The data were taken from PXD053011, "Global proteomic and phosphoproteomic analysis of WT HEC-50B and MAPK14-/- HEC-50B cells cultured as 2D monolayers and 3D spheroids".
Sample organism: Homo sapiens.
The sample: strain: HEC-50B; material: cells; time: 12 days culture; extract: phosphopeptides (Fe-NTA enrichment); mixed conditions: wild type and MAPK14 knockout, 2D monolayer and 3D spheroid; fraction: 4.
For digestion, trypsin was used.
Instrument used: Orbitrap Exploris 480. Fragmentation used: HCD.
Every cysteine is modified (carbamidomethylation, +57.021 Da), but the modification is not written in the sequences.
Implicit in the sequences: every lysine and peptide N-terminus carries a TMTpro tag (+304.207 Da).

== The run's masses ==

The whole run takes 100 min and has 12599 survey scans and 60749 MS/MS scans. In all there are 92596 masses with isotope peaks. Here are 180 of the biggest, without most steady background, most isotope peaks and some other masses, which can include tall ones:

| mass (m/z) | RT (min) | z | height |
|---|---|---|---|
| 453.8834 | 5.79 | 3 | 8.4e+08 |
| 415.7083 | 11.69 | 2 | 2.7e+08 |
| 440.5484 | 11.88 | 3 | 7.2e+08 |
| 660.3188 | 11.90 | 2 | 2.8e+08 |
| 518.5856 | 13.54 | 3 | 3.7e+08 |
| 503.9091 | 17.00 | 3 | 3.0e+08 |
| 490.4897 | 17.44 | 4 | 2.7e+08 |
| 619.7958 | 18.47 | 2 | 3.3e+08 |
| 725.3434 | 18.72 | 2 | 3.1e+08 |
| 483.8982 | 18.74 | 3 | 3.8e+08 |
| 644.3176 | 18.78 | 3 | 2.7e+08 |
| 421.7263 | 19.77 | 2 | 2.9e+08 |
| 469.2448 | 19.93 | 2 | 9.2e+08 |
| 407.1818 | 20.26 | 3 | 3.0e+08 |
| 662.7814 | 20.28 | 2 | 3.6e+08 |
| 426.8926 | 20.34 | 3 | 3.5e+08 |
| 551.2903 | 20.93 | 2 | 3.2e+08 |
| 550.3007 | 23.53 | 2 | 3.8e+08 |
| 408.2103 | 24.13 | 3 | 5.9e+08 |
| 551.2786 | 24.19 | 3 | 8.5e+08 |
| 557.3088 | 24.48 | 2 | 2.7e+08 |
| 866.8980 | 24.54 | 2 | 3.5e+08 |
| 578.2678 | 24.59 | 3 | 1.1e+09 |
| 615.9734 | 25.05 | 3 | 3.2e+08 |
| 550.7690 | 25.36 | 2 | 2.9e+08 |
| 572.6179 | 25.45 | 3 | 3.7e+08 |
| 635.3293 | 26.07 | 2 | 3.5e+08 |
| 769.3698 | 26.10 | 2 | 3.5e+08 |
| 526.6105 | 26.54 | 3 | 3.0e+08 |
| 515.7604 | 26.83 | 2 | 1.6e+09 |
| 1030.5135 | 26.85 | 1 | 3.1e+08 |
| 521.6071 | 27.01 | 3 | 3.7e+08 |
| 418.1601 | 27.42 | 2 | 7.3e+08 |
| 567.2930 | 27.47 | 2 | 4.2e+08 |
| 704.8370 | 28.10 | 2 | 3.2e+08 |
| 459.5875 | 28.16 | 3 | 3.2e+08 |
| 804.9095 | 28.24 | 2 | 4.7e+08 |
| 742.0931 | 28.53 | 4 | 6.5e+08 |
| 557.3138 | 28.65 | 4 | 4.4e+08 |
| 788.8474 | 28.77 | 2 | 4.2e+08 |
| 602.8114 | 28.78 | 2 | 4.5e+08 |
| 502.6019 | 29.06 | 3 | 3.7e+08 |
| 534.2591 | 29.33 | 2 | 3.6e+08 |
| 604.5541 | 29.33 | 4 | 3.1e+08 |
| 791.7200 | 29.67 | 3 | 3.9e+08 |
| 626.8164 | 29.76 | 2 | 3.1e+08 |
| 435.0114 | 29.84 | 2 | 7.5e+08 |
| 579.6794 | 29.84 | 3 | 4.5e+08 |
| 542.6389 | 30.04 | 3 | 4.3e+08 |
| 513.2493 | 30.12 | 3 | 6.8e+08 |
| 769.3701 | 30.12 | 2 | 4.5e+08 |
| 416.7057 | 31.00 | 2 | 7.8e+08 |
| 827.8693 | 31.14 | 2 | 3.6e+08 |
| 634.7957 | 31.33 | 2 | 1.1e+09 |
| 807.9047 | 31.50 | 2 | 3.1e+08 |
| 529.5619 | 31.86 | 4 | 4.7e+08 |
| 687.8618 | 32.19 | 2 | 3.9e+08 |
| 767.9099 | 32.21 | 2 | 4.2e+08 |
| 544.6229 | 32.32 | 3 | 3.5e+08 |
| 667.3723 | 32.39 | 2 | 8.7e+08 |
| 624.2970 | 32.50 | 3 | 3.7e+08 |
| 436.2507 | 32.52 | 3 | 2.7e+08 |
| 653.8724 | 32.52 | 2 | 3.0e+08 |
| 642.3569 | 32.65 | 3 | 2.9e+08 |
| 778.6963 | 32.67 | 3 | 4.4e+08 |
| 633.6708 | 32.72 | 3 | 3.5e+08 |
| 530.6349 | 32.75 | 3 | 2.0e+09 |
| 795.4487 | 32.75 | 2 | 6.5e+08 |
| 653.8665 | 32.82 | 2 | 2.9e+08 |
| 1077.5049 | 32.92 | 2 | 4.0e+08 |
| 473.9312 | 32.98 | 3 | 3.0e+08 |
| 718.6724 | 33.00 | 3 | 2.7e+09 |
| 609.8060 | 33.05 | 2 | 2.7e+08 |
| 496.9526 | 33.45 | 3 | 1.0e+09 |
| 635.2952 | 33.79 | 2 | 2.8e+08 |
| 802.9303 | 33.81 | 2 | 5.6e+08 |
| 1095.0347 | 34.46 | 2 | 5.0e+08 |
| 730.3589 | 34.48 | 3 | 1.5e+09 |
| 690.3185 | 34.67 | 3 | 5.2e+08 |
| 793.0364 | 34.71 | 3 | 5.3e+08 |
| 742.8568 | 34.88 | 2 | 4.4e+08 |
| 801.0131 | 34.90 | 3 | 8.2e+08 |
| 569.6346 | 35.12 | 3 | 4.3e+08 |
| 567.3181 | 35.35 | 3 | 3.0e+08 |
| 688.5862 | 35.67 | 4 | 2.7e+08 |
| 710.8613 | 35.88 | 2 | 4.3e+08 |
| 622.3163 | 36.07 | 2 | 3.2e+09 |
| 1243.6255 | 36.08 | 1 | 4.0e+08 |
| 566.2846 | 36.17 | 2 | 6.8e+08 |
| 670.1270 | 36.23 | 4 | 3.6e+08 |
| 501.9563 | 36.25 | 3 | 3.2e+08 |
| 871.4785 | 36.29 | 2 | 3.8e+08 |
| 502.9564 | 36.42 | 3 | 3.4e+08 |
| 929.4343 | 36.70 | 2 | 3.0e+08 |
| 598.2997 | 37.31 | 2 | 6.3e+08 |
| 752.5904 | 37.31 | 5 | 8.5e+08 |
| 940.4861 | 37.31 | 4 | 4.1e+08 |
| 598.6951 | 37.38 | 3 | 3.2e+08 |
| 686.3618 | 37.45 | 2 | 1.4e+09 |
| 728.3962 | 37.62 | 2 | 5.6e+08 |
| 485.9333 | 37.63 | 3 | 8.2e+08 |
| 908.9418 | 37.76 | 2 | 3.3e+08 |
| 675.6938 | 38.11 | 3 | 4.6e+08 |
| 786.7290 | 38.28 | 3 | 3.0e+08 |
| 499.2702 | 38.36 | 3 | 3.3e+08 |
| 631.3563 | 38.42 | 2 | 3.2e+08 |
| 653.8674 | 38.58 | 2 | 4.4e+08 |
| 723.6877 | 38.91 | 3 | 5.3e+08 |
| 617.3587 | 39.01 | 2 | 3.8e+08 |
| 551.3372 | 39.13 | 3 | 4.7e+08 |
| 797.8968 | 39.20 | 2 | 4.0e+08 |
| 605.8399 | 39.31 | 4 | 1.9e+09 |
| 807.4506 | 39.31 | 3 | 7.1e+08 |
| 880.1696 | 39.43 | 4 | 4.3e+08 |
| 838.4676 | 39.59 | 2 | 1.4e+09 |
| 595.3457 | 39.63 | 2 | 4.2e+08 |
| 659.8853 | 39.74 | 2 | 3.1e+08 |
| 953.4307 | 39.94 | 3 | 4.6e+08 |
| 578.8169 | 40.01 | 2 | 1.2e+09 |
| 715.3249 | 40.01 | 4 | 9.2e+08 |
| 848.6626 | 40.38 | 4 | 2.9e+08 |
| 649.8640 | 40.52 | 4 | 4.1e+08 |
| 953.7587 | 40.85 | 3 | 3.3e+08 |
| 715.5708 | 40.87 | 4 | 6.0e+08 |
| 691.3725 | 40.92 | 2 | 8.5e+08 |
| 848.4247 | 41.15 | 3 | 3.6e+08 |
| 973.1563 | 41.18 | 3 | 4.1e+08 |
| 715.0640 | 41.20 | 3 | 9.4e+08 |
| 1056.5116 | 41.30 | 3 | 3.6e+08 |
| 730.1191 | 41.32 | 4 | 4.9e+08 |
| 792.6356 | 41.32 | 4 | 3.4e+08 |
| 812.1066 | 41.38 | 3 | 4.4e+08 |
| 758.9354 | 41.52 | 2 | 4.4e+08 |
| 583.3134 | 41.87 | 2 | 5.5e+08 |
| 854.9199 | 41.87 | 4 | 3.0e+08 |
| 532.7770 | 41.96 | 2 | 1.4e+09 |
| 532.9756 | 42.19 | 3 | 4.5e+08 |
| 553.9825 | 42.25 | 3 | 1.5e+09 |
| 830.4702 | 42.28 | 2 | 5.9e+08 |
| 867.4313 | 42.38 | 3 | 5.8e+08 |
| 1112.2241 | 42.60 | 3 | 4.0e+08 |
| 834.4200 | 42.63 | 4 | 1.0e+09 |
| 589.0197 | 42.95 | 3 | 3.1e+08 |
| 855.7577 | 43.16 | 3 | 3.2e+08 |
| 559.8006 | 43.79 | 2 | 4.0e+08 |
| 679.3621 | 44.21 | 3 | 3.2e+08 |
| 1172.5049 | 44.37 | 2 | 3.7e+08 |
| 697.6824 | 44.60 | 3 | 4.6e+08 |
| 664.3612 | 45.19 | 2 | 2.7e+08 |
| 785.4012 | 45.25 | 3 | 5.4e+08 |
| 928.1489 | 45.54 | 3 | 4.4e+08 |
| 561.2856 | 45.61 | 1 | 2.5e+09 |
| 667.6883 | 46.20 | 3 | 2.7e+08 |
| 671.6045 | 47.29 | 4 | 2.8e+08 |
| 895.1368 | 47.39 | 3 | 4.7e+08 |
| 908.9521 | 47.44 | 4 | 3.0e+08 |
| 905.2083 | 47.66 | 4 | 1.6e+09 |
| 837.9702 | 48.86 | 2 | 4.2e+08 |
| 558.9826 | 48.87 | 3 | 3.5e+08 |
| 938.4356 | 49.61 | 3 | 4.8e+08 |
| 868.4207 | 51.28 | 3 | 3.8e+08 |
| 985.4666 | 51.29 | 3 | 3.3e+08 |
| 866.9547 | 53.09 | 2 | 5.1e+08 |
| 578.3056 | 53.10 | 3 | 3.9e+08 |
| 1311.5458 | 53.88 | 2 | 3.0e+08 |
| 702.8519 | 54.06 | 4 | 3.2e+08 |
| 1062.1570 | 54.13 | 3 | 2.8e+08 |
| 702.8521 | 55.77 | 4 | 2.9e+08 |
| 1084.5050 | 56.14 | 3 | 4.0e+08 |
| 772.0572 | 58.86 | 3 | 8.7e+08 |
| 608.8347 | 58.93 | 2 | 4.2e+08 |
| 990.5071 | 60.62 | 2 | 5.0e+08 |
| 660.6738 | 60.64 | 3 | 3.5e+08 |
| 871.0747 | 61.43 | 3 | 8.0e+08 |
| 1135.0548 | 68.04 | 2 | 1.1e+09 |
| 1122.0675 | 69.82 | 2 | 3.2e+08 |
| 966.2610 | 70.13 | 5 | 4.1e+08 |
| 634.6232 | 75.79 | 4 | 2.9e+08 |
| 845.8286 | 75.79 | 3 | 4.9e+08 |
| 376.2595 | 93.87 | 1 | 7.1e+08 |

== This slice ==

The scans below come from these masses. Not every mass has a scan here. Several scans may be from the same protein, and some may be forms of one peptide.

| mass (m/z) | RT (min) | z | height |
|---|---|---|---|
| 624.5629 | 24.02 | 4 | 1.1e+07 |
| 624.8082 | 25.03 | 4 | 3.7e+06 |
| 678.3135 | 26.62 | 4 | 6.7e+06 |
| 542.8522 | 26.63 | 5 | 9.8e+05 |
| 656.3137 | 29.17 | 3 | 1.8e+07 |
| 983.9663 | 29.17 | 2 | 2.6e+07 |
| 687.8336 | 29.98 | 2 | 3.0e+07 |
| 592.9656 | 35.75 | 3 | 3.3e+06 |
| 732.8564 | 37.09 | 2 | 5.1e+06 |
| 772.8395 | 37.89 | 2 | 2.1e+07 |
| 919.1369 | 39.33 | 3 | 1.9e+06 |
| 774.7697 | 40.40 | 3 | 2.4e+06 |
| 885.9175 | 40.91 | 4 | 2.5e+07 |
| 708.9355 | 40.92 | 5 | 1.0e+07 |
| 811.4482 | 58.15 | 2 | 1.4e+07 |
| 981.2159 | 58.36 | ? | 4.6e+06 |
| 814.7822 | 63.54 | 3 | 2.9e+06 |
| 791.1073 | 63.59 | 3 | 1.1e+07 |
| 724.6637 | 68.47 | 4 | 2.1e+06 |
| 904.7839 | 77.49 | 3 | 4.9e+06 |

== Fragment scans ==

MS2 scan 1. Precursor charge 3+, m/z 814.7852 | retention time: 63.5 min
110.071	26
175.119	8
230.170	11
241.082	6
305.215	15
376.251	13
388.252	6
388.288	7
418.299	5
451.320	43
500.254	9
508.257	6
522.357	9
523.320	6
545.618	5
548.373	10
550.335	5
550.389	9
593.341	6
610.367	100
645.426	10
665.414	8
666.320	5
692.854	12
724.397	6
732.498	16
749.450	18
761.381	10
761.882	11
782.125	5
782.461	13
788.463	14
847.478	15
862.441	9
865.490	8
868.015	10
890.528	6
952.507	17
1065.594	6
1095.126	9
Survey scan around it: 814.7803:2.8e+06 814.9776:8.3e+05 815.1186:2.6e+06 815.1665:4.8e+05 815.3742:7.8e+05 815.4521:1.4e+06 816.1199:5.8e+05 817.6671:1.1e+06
Top candidate: AFGSGIDIKPGT[Phospho]PPIAGR
Probability correct: 90%
Alternative assignments: none
Protein: Protein PRRC2C (PRRC2C, Q9Y520)
Annotation:
175.119 y1+
305.215 cleaved tag
376.251 b1+
523.320 b2+
593.341 y6-NH3+
610.367 y6+
724.397 b5+
749.450 b9++
782.125 p-H3PO4+++
782.461 p-H3PO4+++ isotope
847.478 y9-H3PO4+
952.507 b7+
1065.594 b8+

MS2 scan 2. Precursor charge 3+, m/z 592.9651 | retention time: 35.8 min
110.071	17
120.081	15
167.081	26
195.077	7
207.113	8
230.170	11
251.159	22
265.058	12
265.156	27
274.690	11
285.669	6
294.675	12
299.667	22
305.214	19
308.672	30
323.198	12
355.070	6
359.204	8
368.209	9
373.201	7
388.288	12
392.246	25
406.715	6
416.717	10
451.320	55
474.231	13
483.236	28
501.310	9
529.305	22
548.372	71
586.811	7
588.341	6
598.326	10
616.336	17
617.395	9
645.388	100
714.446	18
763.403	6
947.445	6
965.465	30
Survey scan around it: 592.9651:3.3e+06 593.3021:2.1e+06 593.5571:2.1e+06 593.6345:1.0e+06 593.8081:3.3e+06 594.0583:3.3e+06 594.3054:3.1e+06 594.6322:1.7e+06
Top candidate: SHSFSDPS[Phospho]PK
Probability correct: 99%
Alternative assignments: none
Protein: Isoform 3 of Mitogen-activated protein kinase kinase kinase kinase 4 (MAP4K4, O95819-3) (or a close relative)
Annotation:
110.071 H immonium
120.081 F immonium
265.058 internal PS[Phospho]
265.156 b2++
274.690 y2++
299.667 b3-H2O++
305.214 cleaved tag
308.672 b3++
373.201 b4-H2O++
392.246 b1+
406.715 y4++
416.717 b5-H2O++
451.320 y1+
474.231 b6-H2O++
483.236 b6++
501.310 a2+
529.305 b2+
548.372 y2+
588.341 a3+
598.326 b3-H2O+
616.336 b3+
617.395 y3-H3PO4+
714.446 y4-H3PO4+
763.403 b4+
947.445 b6-H2O+
965.465 b6+

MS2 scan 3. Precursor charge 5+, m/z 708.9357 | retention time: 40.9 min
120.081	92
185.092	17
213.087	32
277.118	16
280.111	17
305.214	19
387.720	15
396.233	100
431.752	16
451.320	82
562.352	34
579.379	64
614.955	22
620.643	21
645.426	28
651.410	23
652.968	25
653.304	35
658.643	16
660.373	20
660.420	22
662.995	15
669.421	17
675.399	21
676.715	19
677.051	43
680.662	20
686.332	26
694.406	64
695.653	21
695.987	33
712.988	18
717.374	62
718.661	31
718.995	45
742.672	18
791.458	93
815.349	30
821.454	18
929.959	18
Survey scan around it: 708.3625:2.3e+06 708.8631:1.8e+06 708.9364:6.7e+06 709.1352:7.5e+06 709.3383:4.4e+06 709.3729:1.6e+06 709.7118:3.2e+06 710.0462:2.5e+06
Top candidate: S[Phospho]VEDVRPHHTDANNQSACFEAPDQK
Probability correct: 90%
Alternative assignments: none
Protein: Protein PRRC2C (PRRC2C, Q9Y520)
Annotation:
120.081 F immonium
185.092 internal PD-CO
213.087 internal PD
277.118 internal FE
305.214 cleaved tag
387.720 y4-NH3++
396.233 y4++
431.752 y5++
451.320 y1+
562.352 y2-NH3+
579.379 y2+
614.955 b13+++
652.968 b14+++
653.304 b14+++ isotope
694.406 y3+
695.653 b15+++
695.987 b15+++ isotope
717.374 b4-H3PO4+
791.458 y4+
815.349 b4+
929.959 b14-H3PO4++

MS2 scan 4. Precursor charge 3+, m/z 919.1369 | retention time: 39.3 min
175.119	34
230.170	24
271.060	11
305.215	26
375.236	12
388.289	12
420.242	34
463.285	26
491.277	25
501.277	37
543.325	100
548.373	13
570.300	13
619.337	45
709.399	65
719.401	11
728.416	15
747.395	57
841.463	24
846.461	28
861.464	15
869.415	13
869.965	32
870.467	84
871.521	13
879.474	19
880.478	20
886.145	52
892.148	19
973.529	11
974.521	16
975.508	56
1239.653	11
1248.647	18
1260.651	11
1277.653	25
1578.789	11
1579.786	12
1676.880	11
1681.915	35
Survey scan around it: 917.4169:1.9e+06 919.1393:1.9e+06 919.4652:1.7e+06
Top candidate: DAQQVEPEGQEKPS[Phospho]PATVR as its M+1 isotope
Probability correct: 99%
Alternative assignments: none
Protein: Protein PRRC2C (PRRC2C, Q9Y520)
Annotation:
175.119 y1+
305.215 cleaved tag
375.236 y3+
420.242 b1+
463.285 a2+
491.277 b2+
543.325 y5+
619.337 b3+
709.399 y7-H3PO4+
719.401 a4+
728.416 y11-H3PO4++
747.395 b4+
841.463 y13-H3PO4++
846.461 b5+
886.145 p-H3PO4+++
973.529 internal PEGQEK
974.521 b12++
975.508 b6+
1681.915 y13-H3PO4+

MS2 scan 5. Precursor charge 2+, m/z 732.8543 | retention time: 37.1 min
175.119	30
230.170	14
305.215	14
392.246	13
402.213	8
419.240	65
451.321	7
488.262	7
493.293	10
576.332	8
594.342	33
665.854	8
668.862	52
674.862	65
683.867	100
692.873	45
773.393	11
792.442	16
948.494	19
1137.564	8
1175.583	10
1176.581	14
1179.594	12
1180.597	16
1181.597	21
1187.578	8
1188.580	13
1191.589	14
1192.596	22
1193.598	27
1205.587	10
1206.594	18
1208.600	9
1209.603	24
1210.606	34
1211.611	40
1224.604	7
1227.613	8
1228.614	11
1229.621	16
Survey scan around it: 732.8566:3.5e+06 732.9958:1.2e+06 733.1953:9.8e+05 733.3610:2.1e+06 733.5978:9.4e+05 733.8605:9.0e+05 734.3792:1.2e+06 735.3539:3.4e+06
Top candidate: STTPTSS[Phospho]PFR
Probability correct: 98%
Alternative assignments: none
Protein: Protein PRRC2C (PRRC2C, Q9Y520)
Annotation:
175.119 y1+
305.215 cleaved tag
392.246 b1+
402.213 y3-NH3+
419.240 y3+
488.262 y4-H3PO4+
493.293 b2+
576.332 b3-H2O+
594.342 b3+
683.867 p-H3PO4++
773.393 y7-H3PO4+
792.442 b5+
948.494 b7-H3PO4+

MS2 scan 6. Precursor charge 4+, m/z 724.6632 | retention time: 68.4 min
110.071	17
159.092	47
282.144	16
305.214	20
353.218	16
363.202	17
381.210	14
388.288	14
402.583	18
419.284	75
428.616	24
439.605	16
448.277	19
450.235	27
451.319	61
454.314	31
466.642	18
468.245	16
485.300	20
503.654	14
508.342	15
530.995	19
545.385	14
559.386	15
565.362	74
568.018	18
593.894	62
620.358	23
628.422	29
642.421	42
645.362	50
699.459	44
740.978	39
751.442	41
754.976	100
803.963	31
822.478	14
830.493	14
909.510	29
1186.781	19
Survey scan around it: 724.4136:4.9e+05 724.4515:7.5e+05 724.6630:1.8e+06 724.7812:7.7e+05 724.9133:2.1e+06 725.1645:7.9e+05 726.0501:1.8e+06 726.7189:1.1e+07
Top candidate: KLGPIS[Phospho]PPQPPSVSAWNK
Probability correct: 99%
Alternative assignments: none
Protein: Protein PRRC2C (PRRC2C, Q9Y520)
Annotation:
159.092 W immonium
282.144 internal PPS
305.214 cleaved tag
451.319 y1+
454.314 b3++
468.245 internal PPSVS
559.386 b5++
565.362 y2+
593.894 b6-H3PO4++
642.421 b7-H3PO4++
645.362 y9++
751.442 y3+
754.976 b9-H3PO4++
803.963 b9++
822.478 y4+
909.510 y5+
1186.781 b6-H3PO4+

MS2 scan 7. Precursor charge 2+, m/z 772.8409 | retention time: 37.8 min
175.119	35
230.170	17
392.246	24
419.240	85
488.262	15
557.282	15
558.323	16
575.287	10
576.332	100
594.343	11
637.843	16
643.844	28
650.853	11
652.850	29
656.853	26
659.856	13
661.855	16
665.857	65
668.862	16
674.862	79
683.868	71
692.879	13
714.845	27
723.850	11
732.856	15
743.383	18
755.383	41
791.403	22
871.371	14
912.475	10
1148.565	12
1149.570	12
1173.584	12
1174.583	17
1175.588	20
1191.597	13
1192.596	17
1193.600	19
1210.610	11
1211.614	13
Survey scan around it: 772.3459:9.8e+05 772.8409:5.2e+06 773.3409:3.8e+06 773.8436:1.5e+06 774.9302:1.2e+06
Against scan 5, this peptide measures about 79.97 Da heavier. The peaks in common include that scan's b1+, y1+ and y3+.
Top candidate: STT[Phospho]PTSS[Phospho]PFR
Probability correct: 60%
Alternative assignments: STTPT[Phospho]SS[Phospho]PFR (prob. 20%); ST[Phospho]TPTSS[Phospho]PFR (prob. 10%); STTPTS[Phospho]S[Phospho]PFR (prob. 5%)
Protein: Protein PRRC2C (PRRC2C, Q9Y520)
Annotation (first sequence):
175.119 y1+
392.246 b1+
419.240 y3+
488.262 y4-H3PO4+
575.287 y5-H3PO4+
576.332 b3-H3PO4+
723.850 p-H3PO4++
871.371 y7+

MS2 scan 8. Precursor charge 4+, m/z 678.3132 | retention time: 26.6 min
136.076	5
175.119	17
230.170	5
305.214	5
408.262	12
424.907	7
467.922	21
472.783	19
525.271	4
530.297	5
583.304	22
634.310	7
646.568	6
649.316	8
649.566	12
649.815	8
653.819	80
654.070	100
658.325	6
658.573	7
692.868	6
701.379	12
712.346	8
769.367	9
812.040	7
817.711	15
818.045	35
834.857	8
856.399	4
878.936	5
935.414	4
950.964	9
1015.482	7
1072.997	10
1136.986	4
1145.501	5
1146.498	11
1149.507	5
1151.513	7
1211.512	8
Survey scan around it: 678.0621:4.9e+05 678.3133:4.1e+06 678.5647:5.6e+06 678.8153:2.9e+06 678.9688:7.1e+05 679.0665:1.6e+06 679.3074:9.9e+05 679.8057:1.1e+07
Top candidate: YDEGSGGS[Phospho]GDEGRDEAHKR
Probability correct: 95%
Alternative assignments: none
Protein: ATP-dependent DNA helicase Q5 (RECQL5, O94762)
Annotation:
136.076 Y immonium
175.119 y1+
305.214 cleaved tag
408.262 y4++
424.907 y8+++
467.922 y9+++
472.783 y5++
525.271 y11+++
530.297 y6++
583.304 b2+
653.819 p-H3PO4++++
654.070 p-H3PO4++++ isotope
692.868 y9-NH3++
701.379 y9++
712.346 b3+
769.367 b4+
834.857 b14-H3PO4++
856.399 b5+
878.936 y14-H3PO4++
950.964 y16-H3PO4++
1015.482 y17-H3PO4++
1072.997 y18-H3PO4++
1211.512 b10-H3PO4+

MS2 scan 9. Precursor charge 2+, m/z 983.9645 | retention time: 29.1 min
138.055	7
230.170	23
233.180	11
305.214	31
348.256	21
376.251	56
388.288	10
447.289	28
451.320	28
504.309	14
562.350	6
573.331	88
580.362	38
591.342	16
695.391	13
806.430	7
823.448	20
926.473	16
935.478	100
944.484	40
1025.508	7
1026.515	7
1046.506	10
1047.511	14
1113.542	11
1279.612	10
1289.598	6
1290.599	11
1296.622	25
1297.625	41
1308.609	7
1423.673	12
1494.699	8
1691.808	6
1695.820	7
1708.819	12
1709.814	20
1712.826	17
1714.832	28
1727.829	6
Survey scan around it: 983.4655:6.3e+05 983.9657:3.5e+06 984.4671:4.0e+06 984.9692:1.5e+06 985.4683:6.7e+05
Top candidate: AAGS[Phospho]PSSSDQDEK
Probability correct: 85%
Alternative assignments: AAGSPS[Phospho]SSDQDEK (prob. 5%); AAGSPSS[Phospho]SDQDEK (prob. 5%)
Protein: Protein PRRC2C (PRRC2C, Q9Y520)
Annotation (first sequence):
305.214 cleaved tag
348.256 a1+
376.251 b1+
447.289 b2+
451.320 y1+
504.309 b3+
562.350 y2-H2O+
573.331 b4-H3PO4+
580.362 y2+
695.391 y3+
823.448 y4+
1025.508 y6+
1026.515 y6+ isotope
1046.506 b9-H3PO4+
1289.598 b11-H3PO4+
1296.622 y9+

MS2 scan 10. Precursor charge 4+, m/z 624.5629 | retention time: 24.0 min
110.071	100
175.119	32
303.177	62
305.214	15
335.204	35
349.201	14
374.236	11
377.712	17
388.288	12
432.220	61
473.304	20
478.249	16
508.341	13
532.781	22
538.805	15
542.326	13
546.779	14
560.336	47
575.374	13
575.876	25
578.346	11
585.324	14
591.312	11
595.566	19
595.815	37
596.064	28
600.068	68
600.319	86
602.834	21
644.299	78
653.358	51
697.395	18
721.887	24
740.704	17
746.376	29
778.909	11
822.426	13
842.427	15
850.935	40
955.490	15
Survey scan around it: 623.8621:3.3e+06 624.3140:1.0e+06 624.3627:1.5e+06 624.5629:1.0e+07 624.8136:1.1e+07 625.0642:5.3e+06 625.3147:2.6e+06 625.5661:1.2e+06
Top candidate: S[Phospho]VSHGSNHTQKPDEQR
Probability correct: 95%
Alternative assignments: none
Protein: Protein PRRC2C (PRRC2C, Q9Y520)
Annotation:
110.071 H immonium
175.119 y1+
303.177 y2+
305.214 cleaved tag
349.201 b4-H3PO4++
377.712 b5-H3PO4++
432.220 y3+
473.304 b2-H3PO4+
478.249 b7-H3PO4++
538.805 y6++
546.779 b8-H3PO4++
560.336 b3-H3PO4+
600.068 p-H3PO4++++
600.319 p-H3PO4++++ isotope
602.834 y7++
644.299 y5+
653.358 y8++
697.395 b4-H3PO4+
721.887 y9++
778.909 y10++
822.426 y11++
842.427 y12-NH3++
850.935 y12++
955.490 b7-H3PO4+

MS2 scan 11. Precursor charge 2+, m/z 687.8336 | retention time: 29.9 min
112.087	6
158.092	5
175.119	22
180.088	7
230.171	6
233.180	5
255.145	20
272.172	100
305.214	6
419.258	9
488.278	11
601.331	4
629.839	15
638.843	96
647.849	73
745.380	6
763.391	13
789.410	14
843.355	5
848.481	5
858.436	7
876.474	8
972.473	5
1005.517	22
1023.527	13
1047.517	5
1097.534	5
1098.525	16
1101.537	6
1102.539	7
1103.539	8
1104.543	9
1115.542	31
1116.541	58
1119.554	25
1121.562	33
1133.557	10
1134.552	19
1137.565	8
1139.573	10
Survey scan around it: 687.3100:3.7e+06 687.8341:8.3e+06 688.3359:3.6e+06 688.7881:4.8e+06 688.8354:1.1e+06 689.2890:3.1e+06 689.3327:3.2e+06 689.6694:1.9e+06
Top candidate: NS[Phospho]TSSIEPR
Probability correct: 98%
Alternative assignments: none
Protein: Isoform 3 of Mitogen-activated protein kinase kinase kinase kinase 4 (MAP4K4, O95819-3) (or a close relative)
Annotation:
112.087 R-NH3 immonium
158.092 y1-NH3+
175.119 y1+
255.145 y2-NH3+
272.172 y2+
305.214 cleaved tag
419.258 b1+
488.278 b2-H3PO4+
601.331 y5+
638.843 p-H3PO4++
763.391 b5-H3PO4+
789.410 y7+
843.355 b5-H2O+
858.436 y8-H3PO4+
876.474 b6-H3PO4+
1005.517 b7-H3PO4+

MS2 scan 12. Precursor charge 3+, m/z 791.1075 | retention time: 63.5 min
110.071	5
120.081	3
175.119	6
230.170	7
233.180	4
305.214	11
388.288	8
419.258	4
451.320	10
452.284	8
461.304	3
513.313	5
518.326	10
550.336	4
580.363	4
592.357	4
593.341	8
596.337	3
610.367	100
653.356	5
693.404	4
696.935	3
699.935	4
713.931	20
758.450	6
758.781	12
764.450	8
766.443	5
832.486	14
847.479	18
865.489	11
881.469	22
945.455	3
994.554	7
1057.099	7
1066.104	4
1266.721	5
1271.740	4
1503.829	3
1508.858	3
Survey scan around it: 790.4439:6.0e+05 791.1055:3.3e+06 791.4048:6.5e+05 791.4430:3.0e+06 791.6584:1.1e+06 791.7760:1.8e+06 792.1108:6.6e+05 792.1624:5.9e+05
Relative to scan 1, the neutral mass is about 71.03 Da lighter. Shared peaks include that scan's y1+ and y6+. Moved by the same mass, divided by the ion's charge: that scan's b2+ to 452.284 (b1+ here), b5+ to 653.356 (b4+ here), b7+ to 881.469 (b6+ here), b8+ to 994.554 (b7+ here), b9++ to 713.931 (b8++ here).
Top candidate: FGSGIDIKPGT[Phospho]PPIAGR
Probability correct: 99%
Alternative assignments: none
Protein: Protein PRRC2C (PRRC2C, Q9Y520)
Annotation:
120.081 F immonium
175.119 y1+
305.214 cleaved tag
452.284 b1+
513.313 y5+
593.341 y6-NH3+
596.337 b3+
610.367 y6+
653.356 b4+
693.404 y7-H3PO4+
696.935 y11-H3PO4++
713.931 b8++
758.450 p-H3PO4+++
758.781 p-H3PO4+++ isotope
766.443 b5+
832.486 b11-H3PO4++
847.479 y9-H3PO4+
881.469 b6+
945.455 y9+
994.554 b7+

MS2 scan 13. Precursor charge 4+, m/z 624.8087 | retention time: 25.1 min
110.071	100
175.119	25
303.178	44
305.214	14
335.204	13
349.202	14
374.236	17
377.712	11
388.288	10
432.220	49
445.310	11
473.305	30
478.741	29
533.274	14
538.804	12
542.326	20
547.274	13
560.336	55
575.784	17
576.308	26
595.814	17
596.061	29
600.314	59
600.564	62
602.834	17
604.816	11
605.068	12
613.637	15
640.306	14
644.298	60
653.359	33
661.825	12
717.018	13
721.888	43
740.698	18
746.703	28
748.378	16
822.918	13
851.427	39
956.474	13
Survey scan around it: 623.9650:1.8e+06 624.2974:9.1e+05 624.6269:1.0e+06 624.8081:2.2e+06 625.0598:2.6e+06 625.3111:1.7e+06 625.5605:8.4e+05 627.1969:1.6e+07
Relative to scan 10, this peptide measures about 0.98 Da heavier. Recurring here: that scan's y1+, y2+, y3+, y5+, y6++, y7++, y8++ and y9++.
Top candidate: SVSHGS[Phospho]N[Deamidated]HTQKPDEQR
Probability correct: 50%
Alternative assignments: S[Phospho]VSHGSNHTQKPDEQR as its M+1 isotope (prob. 40%)
Protein: Protein PRRC2C (PRRC2C, Q9Y520)
Annotation (first sequence):
110.071 H immonium
175.119 y1+
303.178 y2+
305.214 cleaved tag
349.202 b4-H2O++
377.712 b5-H2O++
432.220 y3+
473.305 b2-H2O+
478.741 b7-H3PO4++
538.804 y6++
547.274 b8-H3PO4++
560.336 b3-H2O+
600.314 p-H3PO4++++
600.564 p-H3PO4++++ isotope
602.834 y7++
644.298 y5+
653.359 y8++
661.825 b10-H3PO4++
721.888 y9++
956.474 b7-H3PO4+

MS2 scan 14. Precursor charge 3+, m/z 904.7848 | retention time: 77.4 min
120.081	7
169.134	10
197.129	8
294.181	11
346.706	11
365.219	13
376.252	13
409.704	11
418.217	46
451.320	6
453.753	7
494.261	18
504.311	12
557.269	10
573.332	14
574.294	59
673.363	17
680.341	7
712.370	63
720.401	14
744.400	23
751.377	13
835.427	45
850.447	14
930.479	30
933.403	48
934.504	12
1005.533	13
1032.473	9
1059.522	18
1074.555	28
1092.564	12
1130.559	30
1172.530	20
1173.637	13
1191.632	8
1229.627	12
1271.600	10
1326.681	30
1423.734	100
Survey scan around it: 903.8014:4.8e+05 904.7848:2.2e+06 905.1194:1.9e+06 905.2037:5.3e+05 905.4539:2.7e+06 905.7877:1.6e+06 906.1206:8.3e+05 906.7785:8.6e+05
Top candidate: AQS[Phospho]FDVASVPPVAEWAVPQSSR
Probability correct: 99%
Alternative assignments: none
Protein: Intersectin-1 (ITSN1, Q15811)
Annotation:
120.081 F immonium
169.134 internal VP-CO
197.129 internal VP
294.181 internal VPP
365.219 internal PPVA
376.252 b1+
494.261 internal PPVAE
504.311 b2+
557.269 y5-NH3+
573.332 b3-H3PO4+
574.294 y5+
673.363 y6+
680.341 internal PPVAEW
712.370 y13++
720.401 b4-H3PO4+
744.400 y7+
835.427 b5-H3PO4+
930.479 y8+
933.403 b5+
934.504 b6-H3PO4+
1005.533 b7-H3PO4+
1032.473 b6+
1059.522 y9+
1092.564 b8-H3PO4+
1130.559 y10+
1172.530 b8-H2O+
1191.632 b9-H3PO4+
1229.627 y11+
1271.600 b9-H2O+
1326.681 y12+
1423.734 y13+

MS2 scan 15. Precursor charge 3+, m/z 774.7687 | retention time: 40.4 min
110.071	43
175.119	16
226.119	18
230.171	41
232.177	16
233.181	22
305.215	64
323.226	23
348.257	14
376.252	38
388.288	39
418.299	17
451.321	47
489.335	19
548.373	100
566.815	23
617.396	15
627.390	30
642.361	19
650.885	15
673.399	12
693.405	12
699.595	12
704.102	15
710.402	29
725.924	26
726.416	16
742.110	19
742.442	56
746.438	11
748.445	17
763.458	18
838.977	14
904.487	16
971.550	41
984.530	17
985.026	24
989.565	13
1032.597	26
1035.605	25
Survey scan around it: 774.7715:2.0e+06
Top candidate: AIGSTSKPQES[Phospho]PK
Probability correct: 99%
Alternative assignments: none
Protein: DNA repair protein XRCC1 (XRCC1, P18887)
Annotation:
305.215 cleaved tag
348.257 a1+
376.252 b1+
451.321 y1+
489.335 b2+
548.373 y2+
617.396 y3-H3PO4+
627.390 b7++
742.110 p-H3PO4+++
746.438 y4-H3PO4+
838.977 b11-H3PO4++
971.550 y6-H3PO4+

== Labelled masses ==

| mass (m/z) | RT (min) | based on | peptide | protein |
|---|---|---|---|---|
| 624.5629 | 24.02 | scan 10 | S[Phospho]VSHGSNHTQKPDEQR | PRRC2C |
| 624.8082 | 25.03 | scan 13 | SVSHGS[Phospho]N[Deamidated]HTQKPDEQR (modification uncertain) | PRRC2C |
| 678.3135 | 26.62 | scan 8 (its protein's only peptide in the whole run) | YDEGSGGS[Phospho]GDEGRDEAHKR | RECQL5 (rests on one peptide) |
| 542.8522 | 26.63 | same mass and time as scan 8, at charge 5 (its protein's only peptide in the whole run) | YDEGSGGS[Phospho]GDEGRDEAHKR | RECQL5 (rests on one peptide) |
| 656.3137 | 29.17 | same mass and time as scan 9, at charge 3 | AAGS[Phospho]PSSSDQDEK (site uncertain) | PRRC2C |
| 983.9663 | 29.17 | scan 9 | AAGS[Phospho]PSSSDQDEK (site uncertain) | PRRC2C |
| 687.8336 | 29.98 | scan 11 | NS[Phospho]TSSIEPR | MAP4K4 (or a close relative) |
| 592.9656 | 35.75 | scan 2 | SHSFSDPS[Phospho]PK | MAP4K4 (or a close relative) |
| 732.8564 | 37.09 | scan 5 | STTPTSS[Phospho]PFR | PRRC2C |
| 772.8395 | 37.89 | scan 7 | STT[Phospho]PTSS[Phospho]PFR (site uncertain) | PRRC2C |
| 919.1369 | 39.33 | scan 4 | DAQQVEPEGQEKPS[Phospho]PATVR as its M+1 isotope | PRRC2C |
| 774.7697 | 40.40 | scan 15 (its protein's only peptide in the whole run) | AIGSTSKPQES[Phospho]PK | XRCC1 (rests on one peptide) |
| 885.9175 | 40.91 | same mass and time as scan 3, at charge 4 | S[Phospho]VEDVRPHHTDANNQSACFEAPDQK | PRRC2C |
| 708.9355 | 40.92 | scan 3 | S[Phospho]VEDVRPHHTDANNQSACFEAPDQK | PRRC2C |
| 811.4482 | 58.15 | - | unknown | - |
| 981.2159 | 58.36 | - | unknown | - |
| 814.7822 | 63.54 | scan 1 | AFGSGIDIKPGT[Phospho]PPIAGR | PRRC2C |
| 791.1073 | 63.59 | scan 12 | FGSGIDIKPGT[Phospho]PPIAGR | PRRC2C |
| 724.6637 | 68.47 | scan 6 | KLGPIS[Phospho]PPQPPSVSAWNK | PRRC2C |
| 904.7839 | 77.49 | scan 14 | AQS[Phospho]FDVASVPPVAEWAVPQSSR | ITSN1 |

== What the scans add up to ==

- Scans 1, 3, 4, 5, 6, 7, 9, 10, 12 and 13: 8 peptides of Protein PRRC2C (PRRC2C, Q9Y520). These scans cover residues 184-196, 878-902, 924-939, 2008-2025, 2130-2148 and 2662-2689 of its 2896 residues.
- Scans 2 and 11: 2 peptides of Isoform 3 of Mitogen-activated protein kinase kinase kinase kinase 4 (MAP4K4, O95819-3). These scans cover residues 641-650 and 732-740 of its 1320 residues. Each could also come from a close relative.